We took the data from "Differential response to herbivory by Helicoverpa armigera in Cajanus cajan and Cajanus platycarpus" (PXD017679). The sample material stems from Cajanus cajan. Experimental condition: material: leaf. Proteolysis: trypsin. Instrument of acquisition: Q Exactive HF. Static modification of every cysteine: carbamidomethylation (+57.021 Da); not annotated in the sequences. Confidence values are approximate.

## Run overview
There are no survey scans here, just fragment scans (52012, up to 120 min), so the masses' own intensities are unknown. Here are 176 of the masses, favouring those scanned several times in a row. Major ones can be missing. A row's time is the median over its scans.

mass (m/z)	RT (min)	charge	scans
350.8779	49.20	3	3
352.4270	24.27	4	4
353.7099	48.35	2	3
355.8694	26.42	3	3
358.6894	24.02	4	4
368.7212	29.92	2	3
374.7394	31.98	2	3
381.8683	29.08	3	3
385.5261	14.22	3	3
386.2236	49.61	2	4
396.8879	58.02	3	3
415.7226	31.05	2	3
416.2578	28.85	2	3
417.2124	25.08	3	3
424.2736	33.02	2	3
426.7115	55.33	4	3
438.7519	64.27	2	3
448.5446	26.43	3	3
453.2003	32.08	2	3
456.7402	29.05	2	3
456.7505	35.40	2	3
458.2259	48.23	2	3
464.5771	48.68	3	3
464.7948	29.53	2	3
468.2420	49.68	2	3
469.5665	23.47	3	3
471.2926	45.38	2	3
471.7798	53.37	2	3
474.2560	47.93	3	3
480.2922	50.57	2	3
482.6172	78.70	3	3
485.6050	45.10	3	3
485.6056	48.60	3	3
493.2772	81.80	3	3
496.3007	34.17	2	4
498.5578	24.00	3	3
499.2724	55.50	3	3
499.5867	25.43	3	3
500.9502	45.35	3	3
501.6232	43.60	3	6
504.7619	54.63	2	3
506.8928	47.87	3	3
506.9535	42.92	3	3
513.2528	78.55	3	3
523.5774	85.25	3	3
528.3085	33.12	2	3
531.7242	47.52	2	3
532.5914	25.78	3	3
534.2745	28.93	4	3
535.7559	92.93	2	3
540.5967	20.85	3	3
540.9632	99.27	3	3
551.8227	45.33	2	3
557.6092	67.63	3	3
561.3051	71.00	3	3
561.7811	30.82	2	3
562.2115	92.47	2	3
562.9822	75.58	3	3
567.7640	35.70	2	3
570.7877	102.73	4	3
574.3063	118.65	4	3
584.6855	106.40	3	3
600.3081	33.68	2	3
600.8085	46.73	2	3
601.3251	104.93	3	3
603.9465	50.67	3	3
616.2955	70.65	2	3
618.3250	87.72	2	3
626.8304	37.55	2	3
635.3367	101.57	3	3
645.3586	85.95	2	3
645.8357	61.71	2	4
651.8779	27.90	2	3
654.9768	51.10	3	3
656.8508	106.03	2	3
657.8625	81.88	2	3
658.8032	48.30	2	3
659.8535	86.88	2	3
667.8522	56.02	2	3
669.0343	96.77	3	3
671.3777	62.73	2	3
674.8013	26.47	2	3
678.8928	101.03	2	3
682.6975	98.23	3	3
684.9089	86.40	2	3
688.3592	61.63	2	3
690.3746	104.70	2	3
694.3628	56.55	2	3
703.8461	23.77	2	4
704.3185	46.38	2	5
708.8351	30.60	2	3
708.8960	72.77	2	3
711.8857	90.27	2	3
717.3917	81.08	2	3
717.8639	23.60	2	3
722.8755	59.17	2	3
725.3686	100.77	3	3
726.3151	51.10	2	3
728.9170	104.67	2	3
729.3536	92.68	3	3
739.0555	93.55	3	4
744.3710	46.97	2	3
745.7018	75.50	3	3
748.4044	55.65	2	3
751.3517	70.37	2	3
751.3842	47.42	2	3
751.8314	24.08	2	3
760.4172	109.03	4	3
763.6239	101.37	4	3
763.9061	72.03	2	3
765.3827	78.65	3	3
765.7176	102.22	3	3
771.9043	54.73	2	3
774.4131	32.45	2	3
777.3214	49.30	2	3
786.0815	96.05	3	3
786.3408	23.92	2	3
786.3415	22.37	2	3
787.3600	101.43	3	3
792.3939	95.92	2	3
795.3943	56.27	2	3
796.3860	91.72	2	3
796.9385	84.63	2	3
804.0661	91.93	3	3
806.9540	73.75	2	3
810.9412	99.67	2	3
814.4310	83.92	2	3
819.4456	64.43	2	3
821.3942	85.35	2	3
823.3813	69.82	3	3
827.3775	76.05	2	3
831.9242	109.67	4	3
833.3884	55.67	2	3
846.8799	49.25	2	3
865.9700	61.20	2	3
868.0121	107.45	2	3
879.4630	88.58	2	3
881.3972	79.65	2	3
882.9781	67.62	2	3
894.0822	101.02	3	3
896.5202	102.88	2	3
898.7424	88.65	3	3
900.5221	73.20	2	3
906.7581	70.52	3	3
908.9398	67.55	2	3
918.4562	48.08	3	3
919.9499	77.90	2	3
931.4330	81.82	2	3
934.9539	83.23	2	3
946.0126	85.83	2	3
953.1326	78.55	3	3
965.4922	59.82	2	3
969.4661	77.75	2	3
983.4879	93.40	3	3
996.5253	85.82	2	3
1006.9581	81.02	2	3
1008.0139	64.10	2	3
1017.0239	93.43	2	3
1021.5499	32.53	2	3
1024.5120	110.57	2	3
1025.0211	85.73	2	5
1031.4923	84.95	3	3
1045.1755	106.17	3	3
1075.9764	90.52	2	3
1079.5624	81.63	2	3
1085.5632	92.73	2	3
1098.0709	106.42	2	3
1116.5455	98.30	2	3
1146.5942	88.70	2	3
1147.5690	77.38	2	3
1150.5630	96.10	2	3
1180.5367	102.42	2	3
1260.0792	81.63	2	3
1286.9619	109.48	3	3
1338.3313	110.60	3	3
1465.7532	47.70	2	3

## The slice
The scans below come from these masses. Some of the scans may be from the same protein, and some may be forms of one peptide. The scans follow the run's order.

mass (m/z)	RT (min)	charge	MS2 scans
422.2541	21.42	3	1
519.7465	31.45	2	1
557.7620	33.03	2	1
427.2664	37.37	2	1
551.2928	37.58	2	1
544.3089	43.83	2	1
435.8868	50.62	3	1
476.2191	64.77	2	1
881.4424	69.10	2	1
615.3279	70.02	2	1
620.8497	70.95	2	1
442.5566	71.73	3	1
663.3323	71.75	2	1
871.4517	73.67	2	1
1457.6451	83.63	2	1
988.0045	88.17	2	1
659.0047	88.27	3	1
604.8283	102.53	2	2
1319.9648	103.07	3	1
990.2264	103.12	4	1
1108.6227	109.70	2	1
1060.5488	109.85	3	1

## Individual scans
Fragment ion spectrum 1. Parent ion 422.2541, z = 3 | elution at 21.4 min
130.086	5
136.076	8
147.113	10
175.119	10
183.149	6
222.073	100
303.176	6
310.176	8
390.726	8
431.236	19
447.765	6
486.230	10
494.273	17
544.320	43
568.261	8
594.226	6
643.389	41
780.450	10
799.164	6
Proposed peptide: KKDIHVLQQR
Chance of being right: 99%
Close rivals: -
From: DNA-directed RNA polymerase subunit beta (KK1_017483, A0A151T7A0)
Peak labels:
mz,ion
175.119,y1
303.176,y2
390.726,y6++
431.236,y3
494.273,internal KDIH
544.320,y4
643.389,y5
780.450,y6

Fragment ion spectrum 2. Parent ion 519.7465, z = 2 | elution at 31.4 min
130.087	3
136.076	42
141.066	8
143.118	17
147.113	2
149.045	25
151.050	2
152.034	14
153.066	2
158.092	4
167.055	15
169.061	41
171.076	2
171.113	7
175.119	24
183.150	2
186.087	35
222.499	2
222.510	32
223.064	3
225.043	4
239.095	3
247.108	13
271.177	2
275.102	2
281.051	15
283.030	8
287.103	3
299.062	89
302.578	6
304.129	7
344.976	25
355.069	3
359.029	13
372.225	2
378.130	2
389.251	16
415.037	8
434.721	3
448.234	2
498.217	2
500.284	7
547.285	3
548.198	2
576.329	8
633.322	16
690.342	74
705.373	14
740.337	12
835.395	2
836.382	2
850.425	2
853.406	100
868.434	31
Proposed peptide: GQYGDETIR
Chance of being right: 99%
Close rivals: -
From: Mitochondrial glycoprotein (KK1_012812, A0A151THQ5)
Peak labels:
mz,ion
136.076,imm(Y)
158.092,a2
169.061,b2-NH3
175.119,y1
186.087,b2
271.177,y2-NH3
372.225,y3-NH3
389.251,y3
500.284,y4-H2O
633.322,y5
690.342,y6
835.395,y7-H2O
836.382,y7-NH3
853.406,y7

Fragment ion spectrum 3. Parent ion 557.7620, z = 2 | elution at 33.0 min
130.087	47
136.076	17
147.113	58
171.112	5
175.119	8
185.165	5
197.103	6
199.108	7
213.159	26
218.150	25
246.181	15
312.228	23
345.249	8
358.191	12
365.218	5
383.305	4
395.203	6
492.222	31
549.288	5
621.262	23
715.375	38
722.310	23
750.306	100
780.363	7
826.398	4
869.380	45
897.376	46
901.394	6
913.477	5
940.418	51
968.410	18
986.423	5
Proposed peptide: GRYDEEFAK
Chance of being right: 99%
Close rivals: -
From: malate synthase (KK1_011541, A0A151TE44)
Peak labels:
mz,ion
130.087,y1-NH3
136.076,imm(Y)
147.113,y1
197.103,b2-NH3
218.150,y2
365.218,y3
492.222,b4
621.262,b5
722.310,a6
750.306,b6
869.380,a7
897.376,b7
901.394,y7
940.418,a8
968.410,b8

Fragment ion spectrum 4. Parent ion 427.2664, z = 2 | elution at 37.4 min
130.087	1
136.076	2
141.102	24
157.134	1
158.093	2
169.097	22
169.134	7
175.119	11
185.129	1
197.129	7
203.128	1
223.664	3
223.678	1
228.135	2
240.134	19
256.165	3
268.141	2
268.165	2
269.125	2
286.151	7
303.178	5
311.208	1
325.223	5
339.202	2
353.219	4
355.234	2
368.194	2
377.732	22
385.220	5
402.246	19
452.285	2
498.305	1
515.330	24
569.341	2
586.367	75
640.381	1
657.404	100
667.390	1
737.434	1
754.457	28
Proposed peptide: VPAAIVQR
Chance of being right: 99%
Close rivals: -
From: Uncharacterized protein (KK1_021574, A0A151TLP3)
Peak labels:
mz,ion
141.102,internal PA-CO
157.134,internal AI-CO
158.093,y1-NH3
169.097,internal PA
169.134,a2
175.119,y1
185.129,internal AI
197.129,b2
228.135,internal VQ
240.134,internal PAA
256.165,internal AAI
268.165,b3
286.151,y2-NH3
303.178,y2
311.208,a4
339.202,b4
353.219,internal PAAI
355.234,internal AAIV
377.732,y7++
385.220,y3-NH3
402.246,y3
452.285,b5
498.305,y4-NH3
515.330,y4
569.341,y5-NH3
586.367,y5
640.381,y6-NH3
657.404,y6
737.434,y7-NH3
754.457,y7

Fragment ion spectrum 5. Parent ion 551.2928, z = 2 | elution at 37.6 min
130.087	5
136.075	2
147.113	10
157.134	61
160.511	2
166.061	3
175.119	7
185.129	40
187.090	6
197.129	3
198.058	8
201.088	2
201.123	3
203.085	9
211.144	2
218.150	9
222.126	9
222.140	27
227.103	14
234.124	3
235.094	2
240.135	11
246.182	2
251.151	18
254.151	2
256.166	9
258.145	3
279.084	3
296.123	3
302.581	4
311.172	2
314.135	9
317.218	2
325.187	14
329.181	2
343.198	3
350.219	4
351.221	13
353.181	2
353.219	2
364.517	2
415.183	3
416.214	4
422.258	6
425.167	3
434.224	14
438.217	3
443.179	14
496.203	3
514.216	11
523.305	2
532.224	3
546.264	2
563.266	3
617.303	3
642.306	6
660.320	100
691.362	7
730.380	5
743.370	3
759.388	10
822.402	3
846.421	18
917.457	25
Proposed peptide: ALASVPESEAK
Chance of being right: 99%
Close rivals: -
From: Spermidine synthase (KK1_009078, A0A151TS38)
Peak labels:
mz,ion
130.087,y1-NH3
147.113,y1
157.134,a2
185.129,b2
197.129,internal VP
201.088,internal EA
201.123,y2-NH3
218.150,y2
227.103,internal PE
240.135,internal ASV-H2O
256.166,b3
258.145,internal ASV
296.123,internal PES-H2O
314.135,internal PES
325.187,b4-H2O
329.181,y3-H2O
343.198,b4
416.214,y4-H2O
434.224,y4
443.179,internal PESE
514.216,internal PESEA
563.266,y5
642.306,y6-H2O
660.320,y6
759.388,y7
846.421,y8
917.457,y9

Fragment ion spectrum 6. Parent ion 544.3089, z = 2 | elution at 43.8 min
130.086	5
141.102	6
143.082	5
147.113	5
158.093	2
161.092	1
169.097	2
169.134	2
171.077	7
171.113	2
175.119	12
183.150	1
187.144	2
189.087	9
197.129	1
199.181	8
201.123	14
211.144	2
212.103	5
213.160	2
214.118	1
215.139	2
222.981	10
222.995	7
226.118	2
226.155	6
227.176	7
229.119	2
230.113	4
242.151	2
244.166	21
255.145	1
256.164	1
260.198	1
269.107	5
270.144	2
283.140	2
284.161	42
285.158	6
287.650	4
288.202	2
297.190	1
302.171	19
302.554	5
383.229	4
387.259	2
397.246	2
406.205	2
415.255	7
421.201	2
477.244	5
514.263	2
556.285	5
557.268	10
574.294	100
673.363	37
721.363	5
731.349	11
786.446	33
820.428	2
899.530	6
Proposed peptide: STIIVPAGSSR
Chance of being right: 99%
Close rivals: -
From: Transcription factor Pur-alpha 1 (KK1_020757, A0A151UB56)
Peak labels:
mz,ion
141.102,internal PA-CO
158.093,y1-NH3
161.092,a2
169.097,internal PA
169.134,internal VP-CO
171.077,b2-H2O
175.119,y1
187.144,internal TI-CO
189.087,b2
197.129,internal VP
199.181,internal II-CO
213.160,internal IV
215.139,internal TI
226.118,internal PAG
227.176,internal II
284.161,b3-H2O
287.650,y6++
302.171,b3
387.259,a4
397.246,b4-H2O
406.205,y4
415.255,b4
477.244,y5
556.285,y6-H2O
557.268,y6-NH3
574.294,y6
673.363,y7
786.446,y8
899.530,y9

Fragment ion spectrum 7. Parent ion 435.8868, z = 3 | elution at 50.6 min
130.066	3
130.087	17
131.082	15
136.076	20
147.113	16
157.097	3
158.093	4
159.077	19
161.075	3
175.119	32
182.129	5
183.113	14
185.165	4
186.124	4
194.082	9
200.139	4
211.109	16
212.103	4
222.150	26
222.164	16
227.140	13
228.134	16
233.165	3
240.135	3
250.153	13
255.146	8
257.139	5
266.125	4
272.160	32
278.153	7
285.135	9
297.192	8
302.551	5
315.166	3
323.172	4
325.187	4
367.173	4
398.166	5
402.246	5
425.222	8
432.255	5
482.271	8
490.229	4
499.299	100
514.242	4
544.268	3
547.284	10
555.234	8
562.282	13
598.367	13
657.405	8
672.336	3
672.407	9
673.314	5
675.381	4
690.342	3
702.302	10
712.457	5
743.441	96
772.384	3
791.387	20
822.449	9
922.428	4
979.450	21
Proposed peptide: VQVGMTQHFMK
Chance of being right: 99%
Close rivals: -
From: malate synthase (KK1_011541, A0A151TE44)
Peak labels:
mz,ion
130.087,y1-NH3
147.113,y1
200.139,a2
211.109,b2-NH3
228.134,b2
278.153,y2
367.173,internal TQH
425.222,y3
490.229,y8++
514.242,internal TQHF
544.268,y4-H2O
562.282,y4
673.314,y5-NH3
690.342,y5
791.387,y6
922.428,y7
979.450,y8
Probably co-isolated: SALVPGGIR/2 at m/z 435.26, with b2 159.077, y1 175.119, b3 272.160, y4 402.246, y5 499.299, y6 598.367

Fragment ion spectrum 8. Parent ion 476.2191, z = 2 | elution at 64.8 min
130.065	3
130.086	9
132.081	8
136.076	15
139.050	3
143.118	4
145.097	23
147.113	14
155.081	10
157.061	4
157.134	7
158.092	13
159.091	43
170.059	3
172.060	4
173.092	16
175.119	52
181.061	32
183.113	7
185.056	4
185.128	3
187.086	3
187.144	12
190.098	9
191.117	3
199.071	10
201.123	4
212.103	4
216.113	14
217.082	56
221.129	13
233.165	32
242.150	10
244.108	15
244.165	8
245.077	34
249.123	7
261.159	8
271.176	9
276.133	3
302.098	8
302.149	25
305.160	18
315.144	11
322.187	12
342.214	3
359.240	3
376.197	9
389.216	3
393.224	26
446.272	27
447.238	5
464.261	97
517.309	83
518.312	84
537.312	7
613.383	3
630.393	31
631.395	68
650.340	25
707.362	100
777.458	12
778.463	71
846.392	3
Proposed peptide: DEGWAAFR
Chance of being right: 99%
Close rivals: -
From: Transcription factor Pur-alpha 1 (KK1_020757, A0A151UB56)
Peak labels:
mz,ion
158.092,y1-NH3
159.091,imm(W)
175.119,y1
217.082,a2
245.077,b2
302.098,b3
305.160,y2-NH3
315.144,internal GWA
322.187,y2
376.197,y3-NH3
393.224,y3
447.238,y4-NH3
464.261,y4
650.340,y5
707.362,y6

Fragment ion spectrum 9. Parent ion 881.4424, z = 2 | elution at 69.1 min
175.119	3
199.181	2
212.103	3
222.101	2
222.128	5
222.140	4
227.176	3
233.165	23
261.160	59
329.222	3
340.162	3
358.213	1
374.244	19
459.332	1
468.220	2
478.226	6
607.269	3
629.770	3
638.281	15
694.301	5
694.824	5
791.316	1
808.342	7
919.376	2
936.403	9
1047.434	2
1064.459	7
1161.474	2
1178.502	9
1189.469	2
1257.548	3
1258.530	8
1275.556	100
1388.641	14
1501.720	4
Proposed peptide: LFILPNQQNSESSER
Chance of being right: 99%
Close rivals: -
From: Transcription factor Pur-alpha 1 (KK1_020757, A0A151UB56)
Peak labels:
mz,ion
175.119,y1
199.181,internal IL-CO
212.103,internal PN
227.176,internal IL
233.165,a2
261.160,b2
340.162,internal PNQ
374.244,b3
468.220,internal PNQQ
478.226,y4
607.269,y5
629.770,y11-NH3++
638.281,y11++
694.301,y6
694.824,y12++
791.316,y7-NH3
808.342,y7
919.376,y8-NH3
936.403,y8
1047.434,y9-NH3
1064.459,y9
1161.474,y10-NH3
1178.502,y10
1257.548,y11-H2O
1258.530,y11-NH3
1275.556,y11
1388.641,y12
1501.720,y13

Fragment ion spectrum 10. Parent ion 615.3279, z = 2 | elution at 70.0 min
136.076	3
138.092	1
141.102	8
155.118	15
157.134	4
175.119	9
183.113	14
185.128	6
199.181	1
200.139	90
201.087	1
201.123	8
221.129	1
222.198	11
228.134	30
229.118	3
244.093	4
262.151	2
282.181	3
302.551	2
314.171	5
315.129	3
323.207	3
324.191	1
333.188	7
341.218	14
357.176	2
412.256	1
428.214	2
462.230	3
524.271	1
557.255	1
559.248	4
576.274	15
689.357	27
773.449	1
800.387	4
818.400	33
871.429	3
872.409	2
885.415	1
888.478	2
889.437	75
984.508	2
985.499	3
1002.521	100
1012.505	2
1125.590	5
Proposed peptide: NILAEINEASR
Chance of being right: 99%
Close rivals: -
From: Transcription factor Pur-alpha 1 (KK1_020757, A0A151UB56)
Peak labels:
mz,ion
157.134,internal LA-CO
175.119,y1
185.128,internal LA
200.139,a2
201.087,internal AE
228.134,b2
244.093,internal NE
262.151,y2
314.171,internal LAE
315.129,internal NEA
323.207,b3-H2O
324.191,b3-NH3
333.188,y3
341.218,b3
357.176,internal EIN
412.256,b4
428.214,internal AEIN
462.230,y4
524.271,b5-NH3
559.248,y5-NH3
576.274,y5
689.357,y6
800.387,y7-H2O
818.400,y7
871.429,y8-H2O
872.409,y8-NH3
889.437,y8
984.508,y9-H2O
985.499,y9-NH3
1002.521,y9

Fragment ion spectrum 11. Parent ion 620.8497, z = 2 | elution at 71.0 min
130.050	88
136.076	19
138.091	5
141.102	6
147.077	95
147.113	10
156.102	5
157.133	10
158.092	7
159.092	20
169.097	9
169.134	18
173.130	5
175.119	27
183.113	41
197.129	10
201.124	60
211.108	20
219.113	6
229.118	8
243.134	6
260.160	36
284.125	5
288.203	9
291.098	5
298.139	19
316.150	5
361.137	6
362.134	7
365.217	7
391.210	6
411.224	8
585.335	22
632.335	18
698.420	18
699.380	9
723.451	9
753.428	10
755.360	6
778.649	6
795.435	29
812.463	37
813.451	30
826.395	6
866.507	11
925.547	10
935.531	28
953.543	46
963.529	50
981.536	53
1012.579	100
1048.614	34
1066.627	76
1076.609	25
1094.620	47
Proposed peptide: EVSLLRDPALQ
Chance of being right: 99%
Close rivals: -
From: Spermidine synthase (KK1_009078, A0A151TS38)
Peak labels:
mz,ion
130.050,y1-NH3
141.102,internal PA-CO
147.077,y1
169.097,internal PA
201.124,a2
211.108,b2-H2O
229.118,b2
243.134,y2-NH3
260.160,y2
284.125,internal DPA
298.139,b3-H2O
316.150,b3
411.224,b4-H2O
698.420,b6
699.380,y6
795.435,b7-H2O
812.463,y7
813.451,b7
925.547,y8
953.543,a9
963.529,b9-H2O
981.536,b9
1012.579,y9
1066.627,a10
1076.609,b10-H2O
1094.620,b10

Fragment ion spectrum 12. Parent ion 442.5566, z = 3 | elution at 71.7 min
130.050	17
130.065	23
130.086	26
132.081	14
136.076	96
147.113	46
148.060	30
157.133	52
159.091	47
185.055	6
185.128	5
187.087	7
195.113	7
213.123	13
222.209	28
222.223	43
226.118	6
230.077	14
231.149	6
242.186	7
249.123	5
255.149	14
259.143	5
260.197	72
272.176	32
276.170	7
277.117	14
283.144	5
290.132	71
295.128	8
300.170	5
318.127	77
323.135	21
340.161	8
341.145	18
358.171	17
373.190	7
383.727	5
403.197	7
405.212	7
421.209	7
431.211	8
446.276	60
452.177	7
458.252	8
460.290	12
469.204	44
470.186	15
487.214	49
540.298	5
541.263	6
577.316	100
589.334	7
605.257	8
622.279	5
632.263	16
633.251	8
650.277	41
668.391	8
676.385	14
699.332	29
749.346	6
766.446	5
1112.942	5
Proposed peptide: DNKEYVMWLK
Chance of being right: 99%
Close rivals: -
From: Mitochondrial glycoprotein (KK1_012812, A0A151THQ5)
Peak labels:
mz,ion
130.086,y1-NH3
136.076,imm(Y)
147.113,y1
159.091,imm(W)
230.077,b2
242.186,y2-H2O
260.197,y2
272.176,internal WL-CO
290.132,internal MW-CO
300.170,internal WL
318.127,internal MW
340.161,b3-H2O
341.145,b3-NH3
358.171,b3
403.197,internal KEY-H2O
421.209,internal KEY
431.211,internal MWL
446.276,y3
469.204,b4-H2O
470.186,b4-NH3
487.214,b4
577.316,y4
622.279,a5
632.263,b5-H2O
633.251,b5-NH3
650.277,b5
676.385,y5
749.346,b6

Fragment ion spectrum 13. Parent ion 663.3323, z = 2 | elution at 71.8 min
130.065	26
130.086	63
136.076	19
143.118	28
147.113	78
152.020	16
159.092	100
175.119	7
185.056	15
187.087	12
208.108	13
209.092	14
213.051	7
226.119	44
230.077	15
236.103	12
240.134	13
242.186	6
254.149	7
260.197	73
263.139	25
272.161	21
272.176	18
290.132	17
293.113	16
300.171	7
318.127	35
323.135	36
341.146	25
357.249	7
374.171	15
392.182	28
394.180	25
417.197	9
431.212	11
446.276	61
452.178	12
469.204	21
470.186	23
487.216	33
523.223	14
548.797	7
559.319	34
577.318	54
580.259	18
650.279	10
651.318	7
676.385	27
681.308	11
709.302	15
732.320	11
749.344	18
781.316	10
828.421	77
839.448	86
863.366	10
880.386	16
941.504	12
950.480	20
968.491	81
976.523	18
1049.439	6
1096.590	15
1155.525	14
The same neutral mass as scan 12, in a different charge state and at about the same time. The peaks in common include scan 12's b4, b5, b6, y1, y2, y3, y4 and y5.
Proposed peptide: DNKEYVMWLK
Chance of being right: 99%
Close rivals: -
From: Mitochondrial glycoprotein (KK1_012812, A0A151THQ5)
Peak labels:
mz,ion
130.086,y1-NH3
136.076,imm(Y)
147.113,y1
159.092,imm(W)
213.051,b2-NH3
230.077,b2
242.186,y2-H2O
260.197,y2
263.139,internal YV
272.176,internal WL-CO
290.132,internal MW-CO
293.113,internal EY
300.171,internal WL
318.127,internal MW
341.146,b3-NH3
374.171,internal EYV-H2O
392.182,internal EYV
394.180,internal YVM
417.197,internal VMW
431.212,internal MWL
446.276,y3
469.204,b4-H2O
470.186,b4-NH3
487.216,b4
523.223,internal EYVM
548.797,y8++
577.318,y4
580.259,internal YVMW
650.279,b5
676.385,y5
732.320,b6-NH3
749.344,b6
839.448,y6
863.366,b7-NH3
880.386,b7
950.480,y7-H2O
968.491,y7
1049.439,b8-NH3
1096.590,y8

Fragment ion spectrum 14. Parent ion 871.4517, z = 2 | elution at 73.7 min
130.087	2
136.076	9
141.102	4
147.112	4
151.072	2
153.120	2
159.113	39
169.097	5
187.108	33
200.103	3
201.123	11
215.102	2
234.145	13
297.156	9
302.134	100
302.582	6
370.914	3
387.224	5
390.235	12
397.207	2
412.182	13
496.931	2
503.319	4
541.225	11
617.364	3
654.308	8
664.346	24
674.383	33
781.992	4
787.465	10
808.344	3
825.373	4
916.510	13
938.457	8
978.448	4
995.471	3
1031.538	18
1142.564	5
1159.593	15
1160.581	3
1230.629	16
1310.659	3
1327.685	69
Proposed peptide: SVDLPAQDEIGNLGVSK
Chance of being right: 99%
Close rivals: -
From: Transcription factor Pur-alpha 1 (KK1_020757, A0A151UB56)
Peak labels:
mz,ion
130.087,y1-NH3
147.112,y1
159.113,a2
169.097,b2-H2O
187.108,b2
200.103,internal AQ
215.102,internal VD
234.145,y2
297.156,internal PAQ
302.134,b3
390.235,y4
397.207,b4-H2O
412.182,internal PAQD
503.319,y5
541.225,internal PAQDE
617.364,y6
654.308,internal PAQDEI
664.346,y13++
674.383,y7
787.465,y8
916.510,y9
1031.538,y10
1142.564,y11-NH3
1159.593,y11
1230.629,y12
1310.659,y13-NH3
1327.685,y13

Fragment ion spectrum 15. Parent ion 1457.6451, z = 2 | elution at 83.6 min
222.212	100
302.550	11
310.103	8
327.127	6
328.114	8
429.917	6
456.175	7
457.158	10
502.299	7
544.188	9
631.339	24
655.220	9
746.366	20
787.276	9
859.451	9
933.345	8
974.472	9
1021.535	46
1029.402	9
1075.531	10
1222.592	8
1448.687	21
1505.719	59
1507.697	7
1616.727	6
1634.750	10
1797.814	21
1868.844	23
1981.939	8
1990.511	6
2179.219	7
Proposed peptide: QSEESEDQLAYEGPEFTDLDENLQK
Chance of being right: 99%
Close rivals: -
From: Mitochondrial glycoprotein (KK1_012812, A0A151THQ5)
Peak labels:
mz,ion
327.127,b3-H2O
328.114,b3-NH3
456.175,b4-H2O
457.158,b4-NH3
502.299,y4
544.188,b5-NH3
631.339,y5
746.366,y6
787.276,b7-H2O
859.451,y7
933.345,b8
974.472,y8
1029.402,b9-NH3
1075.531,y9
1222.592,y10
1448.687,y12
1505.719,y13
1616.727,y14-H2O
1634.750,y14
1797.814,y15
1868.844,y16
1981.939,y17

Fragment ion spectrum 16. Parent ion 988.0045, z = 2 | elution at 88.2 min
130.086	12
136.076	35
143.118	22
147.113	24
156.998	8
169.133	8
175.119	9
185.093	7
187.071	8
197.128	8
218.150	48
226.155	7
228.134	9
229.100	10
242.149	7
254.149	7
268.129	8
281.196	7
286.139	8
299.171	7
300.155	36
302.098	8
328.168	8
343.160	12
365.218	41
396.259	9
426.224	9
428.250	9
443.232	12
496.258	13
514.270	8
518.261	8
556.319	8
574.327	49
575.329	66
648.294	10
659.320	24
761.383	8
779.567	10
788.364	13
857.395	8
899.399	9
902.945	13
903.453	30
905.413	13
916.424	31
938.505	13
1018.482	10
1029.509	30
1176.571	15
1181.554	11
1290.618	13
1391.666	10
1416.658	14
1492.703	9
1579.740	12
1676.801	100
Proposed peptide: GIKPSTTNFLQEYMFAK
Chance of being right: 99%
Close rivals: -
From: Mitochondrial glycoprotein (KK1_012812, A0A151THQ5)
Peak labels:
mz,ion
130.086,y1-NH3
136.076,imm(Y)
143.118,a2
147.113,y1
185.093,internal PS
218.150,y2
226.155,internal KP
242.149,internal LQ
268.129,internal PST-H2O
281.196,b3-H2O
286.139,internal PST
365.218,y3
396.259,b4
496.258,y4
518.261,internal FLQE
648.294,internal PSTTNF
659.320,y5
788.364,y6
899.399,y7-NH3
902.945,y15++
916.424,y7
1029.509,y8
1176.571,y9
1290.618,y10
1391.666,y11
1492.703,y12
1579.740,y13
1676.801,y14

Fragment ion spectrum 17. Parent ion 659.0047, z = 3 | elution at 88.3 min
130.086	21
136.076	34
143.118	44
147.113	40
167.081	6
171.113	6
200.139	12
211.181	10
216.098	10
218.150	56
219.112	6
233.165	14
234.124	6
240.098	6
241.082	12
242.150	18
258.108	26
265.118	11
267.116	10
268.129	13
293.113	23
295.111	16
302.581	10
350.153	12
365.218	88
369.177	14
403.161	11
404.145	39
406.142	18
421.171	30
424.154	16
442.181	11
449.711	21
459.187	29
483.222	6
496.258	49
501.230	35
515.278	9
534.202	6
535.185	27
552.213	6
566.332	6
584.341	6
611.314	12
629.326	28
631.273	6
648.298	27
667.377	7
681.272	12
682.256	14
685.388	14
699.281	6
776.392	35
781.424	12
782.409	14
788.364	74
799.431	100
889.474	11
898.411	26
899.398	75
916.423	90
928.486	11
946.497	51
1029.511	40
The same neutral mass as scan 16, in a different charge state and at about the same time. The peaks in common include scan 16's y1, y2, y3, y4, y6, y7 and y8.
Proposed peptide: GIKPSTTNFLQEYMFAK
Chance of being right: 99%
Close rivals: -
From: Mitochondrial glycoprotein (KK1_012812, A0A151THQ5)
Peak labels:
mz,ion
130.086,y1-NH3
136.076,imm(Y)
143.118,a2
147.113,y1
171.113,b2
200.139,y2-H2O
216.098,internal TN
218.150,y2
219.112,internal FA
240.098,internal QE-H2O
242.150,b5++
258.108,internal QE
265.118,internal EY-CO
267.116,internal YM-CO
293.113,internal EY
295.111,internal YM
350.153,internal MFA
365.218,y3
403.161,internal QEY-H2O
406.142,internal EYM-H2O
421.171,internal QEY
424.154,internal EYM
442.181,internal YMF
449.711,y7-H2O++
496.258,y4
501.230,internal PSTTN
552.213,internal QEYM
566.332,b6-H2O
584.341,b6
648.298,internal PSTTNF
667.377,b7-H2O
685.388,b7
781.424,b8-H2O
782.409,b8-NH3
788.364,y6
799.431,b8
898.411,y7-H2O
899.398,y7-NH3
916.423,y7
928.486,b9-H2O
946.497,b9
1029.511,y8

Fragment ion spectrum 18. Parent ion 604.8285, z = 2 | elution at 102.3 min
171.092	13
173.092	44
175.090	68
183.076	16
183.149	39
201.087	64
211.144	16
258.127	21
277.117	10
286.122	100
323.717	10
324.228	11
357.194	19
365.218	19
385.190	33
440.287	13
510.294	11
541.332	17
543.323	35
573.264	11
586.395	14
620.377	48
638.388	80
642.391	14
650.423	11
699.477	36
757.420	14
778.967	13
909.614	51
Proposed peptide: unidentified

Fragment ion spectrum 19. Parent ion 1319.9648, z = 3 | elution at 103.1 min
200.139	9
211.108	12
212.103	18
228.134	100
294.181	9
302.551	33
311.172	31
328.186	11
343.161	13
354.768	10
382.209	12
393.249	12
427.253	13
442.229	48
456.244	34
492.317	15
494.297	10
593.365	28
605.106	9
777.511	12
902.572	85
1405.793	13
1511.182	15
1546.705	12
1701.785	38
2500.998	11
Proposed peptide: VQVDIPNVAPEENEDDEDGEKNDSESSIPLVVTVFK picked at isotope +1
Chance of being right: 90%
Close rivals: -
From: Mitochondrial glycoprotein (KK1_012812, A0A151THQ5)
Peak labels:
mz,ion
200.139,a2
211.108,b2-NH3
212.103,internal PN
228.134,b2
294.181,y2
311.172,internal PNV
328.186,internal VDI
343.161,internal QVD
382.209,internal PNVA
393.249,y3
442.229,b4
456.244,internal QVDI
494.297,y4
593.365,y5
902.572,y8
1405.793,y13
1511.182,y27++
1546.705,y28++
1701.785,y31++

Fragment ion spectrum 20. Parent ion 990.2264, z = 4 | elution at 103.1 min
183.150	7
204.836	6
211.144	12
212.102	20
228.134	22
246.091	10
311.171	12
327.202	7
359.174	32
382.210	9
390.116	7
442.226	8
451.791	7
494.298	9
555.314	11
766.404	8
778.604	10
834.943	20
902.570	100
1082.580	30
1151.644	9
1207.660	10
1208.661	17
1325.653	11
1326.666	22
Proposed peptide: VQVDIPNVAPEENEDDEDGEKNDSESSIPLVVTVFK picked at isotope +1
Chance of being right: 60%
Close rivals: another sequence or form 40%
From: Mitochondrial glycoprotein (KK1_012812, A0A151THQ5), if the peptide is right
Peak labels:
mz,ion
183.150,internal IP-CO
211.144,internal IP
212.102,internal PN
228.134,b2
311.171,internal PNV
327.202,b3
382.210,internal PNVA
442.226,b4
451.791,y8++
494.298,y4
555.314,b5
766.404,b7
902.570,y8

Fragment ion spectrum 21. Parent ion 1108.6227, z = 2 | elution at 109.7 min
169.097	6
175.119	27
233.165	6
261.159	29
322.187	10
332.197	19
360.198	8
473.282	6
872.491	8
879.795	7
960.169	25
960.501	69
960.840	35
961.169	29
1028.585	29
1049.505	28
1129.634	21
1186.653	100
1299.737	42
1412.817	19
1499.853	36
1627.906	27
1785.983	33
Proposed peptide: LFAVGTGASLIGTGVTNALINAR
Chance of being right: 99%
Close rivals: -
From: Uncharacterized protein (KK1_021574, A0A151TLP3)
Peak labels:
mz,ion
175.119,y1
233.165,a2
261.159,b2
332.197,b3
360.198,y3
473.282,y4
872.491,y8
1028.585,y10
1129.634,y11
1186.653,y12
1299.737,y13
1412.817,y14
1499.853,y15
1627.906,y17
1785.983,y19

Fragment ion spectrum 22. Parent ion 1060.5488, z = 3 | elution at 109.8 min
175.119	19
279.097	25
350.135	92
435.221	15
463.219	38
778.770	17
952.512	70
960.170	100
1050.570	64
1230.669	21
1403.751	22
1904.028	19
Proposed peptide: YDAIIVDSSDPVGPAQELVEKPFFETIAK picked at isotope +1
Chance of being right: 60%
Close rivals: another sequence or form 40%
From: Spermidine synthase (KK1_009078, A0A151TS38), if the peptide is right
Peak labels:
mz,ion
279.097,b2
350.135,b3
435.221,a4
463.219,b4
952.512,y8
1050.570,y19++
1904.028,y17

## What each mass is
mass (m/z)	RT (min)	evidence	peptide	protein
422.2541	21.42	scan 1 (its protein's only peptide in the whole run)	KKDIHVLQQR	DNA-directed RNA polymerase subunit beta (A0A151T7A0) (rests on one peptide)
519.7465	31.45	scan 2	GQYGDETIR	Mitochondrial glycoprotein (A0A151THQ5)
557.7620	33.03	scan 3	GRYDEEFAK	malate synthase (A0A151TE44)
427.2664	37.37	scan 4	VPAAIVQR	Uncharacterized protein (A0A151TLP3)
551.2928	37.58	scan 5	ALASVPESEAK	Spermidine synthase (A0A151TS38)
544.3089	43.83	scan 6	STIIVPAGSSR	Transcription factor Pur-alpha 1 (A0A151UB56)
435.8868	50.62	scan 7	VQVGMTQHFMK	malate synthase (A0A151TE44)
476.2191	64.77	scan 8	DEGWAAFR	Transcription factor Pur-alpha 1 (A0A151UB56)
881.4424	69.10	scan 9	LFILPNQQNSESSER	Transcription factor Pur-alpha 1 (A0A151UB56)
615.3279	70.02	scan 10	NILAEINEASR	Transcription factor Pur-alpha 1 (A0A151UB56)
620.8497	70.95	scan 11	EVSLLRDPALQ	Spermidine synthase (A0A151TS38)
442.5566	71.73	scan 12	DNKEYVMWLK	Mitochondrial glycoprotein (A0A151THQ5)
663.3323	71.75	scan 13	DNKEYVMWLK	Mitochondrial glycoprotein (A0A151THQ5)
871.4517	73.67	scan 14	SVDLPAQDEIGNLGVSK	Transcription factor Pur-alpha 1 (A0A151UB56)
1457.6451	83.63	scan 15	QSEESEDQLAYEGPEFTDLDENLQK	Mitochondrial glycoprotein (A0A151THQ5)
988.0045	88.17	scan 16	GIKPSTTNFLQEYMFAK	Mitochondrial glycoprotein (A0A151THQ5)
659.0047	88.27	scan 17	GIKPSTTNFLQEYMFAK	Mitochondrial glycoprotein (A0A151THQ5)
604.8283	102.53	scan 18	not assigned	-
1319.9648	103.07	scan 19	VQVDIPNVAPEENEDDEDGEKNDSESSIPLVVTVFK picked at isotope +1	Mitochondrial glycoprotein (A0A151THQ5)
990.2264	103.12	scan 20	VQVDIPNVAPEENEDDEDGEKNDSESSIPLVVTVFK picked at isotope +1 (uncertain)	Mitochondrial glycoprotein (A0A151THQ5), if the peptide is right
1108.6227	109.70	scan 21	LFAVGTGASLIGTGVTNALINAR	Uncharacterized protein (A0A151TLP3)
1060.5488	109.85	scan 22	YDAIIVDSSDPVGPAQELVEKPFFETIAK picked at isotope +1 (uncertain)	Spermidine synthase (A0A151TS38), if the peptide is right

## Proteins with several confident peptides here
- Scans 2, 12, 13, 15, 16, 17 and 19: 5 peptides of Mitochondrial glycoprotein (KK1_012812, A0A151THQ5). These scans cover residues 110-154, 180-204 and 214-240 of its 248 residues. Scan 20 may belong here too.
- Scans 3 and 7: 2 peptides of malate synthase (KK1_011541, A0A151TE44). These scans cover residues 30-38 and 277-287 of its 478 residues.
- Scans 4 and 21: 2 peptides of Uncharacterized protein (KK1_021574, A0A151TLP3). These scans cover residues 111-118 and 253-275 of its 366 residues.
- Scans 5 and 11: 2 peptides of Spermidine synthase (KK1_009078, A0A151TS38). These scans cover residues 36-46 and 352-362 of its 362 residues. Scan 22 may belong here too.
- Scans 6, 8, 9, 10 and 14: 5 peptides of Transcription factor Pur-alpha 1 (KK1_020757, A0A151UB56). These scans cover residues 122-166 and 197-213 of its 289 residues.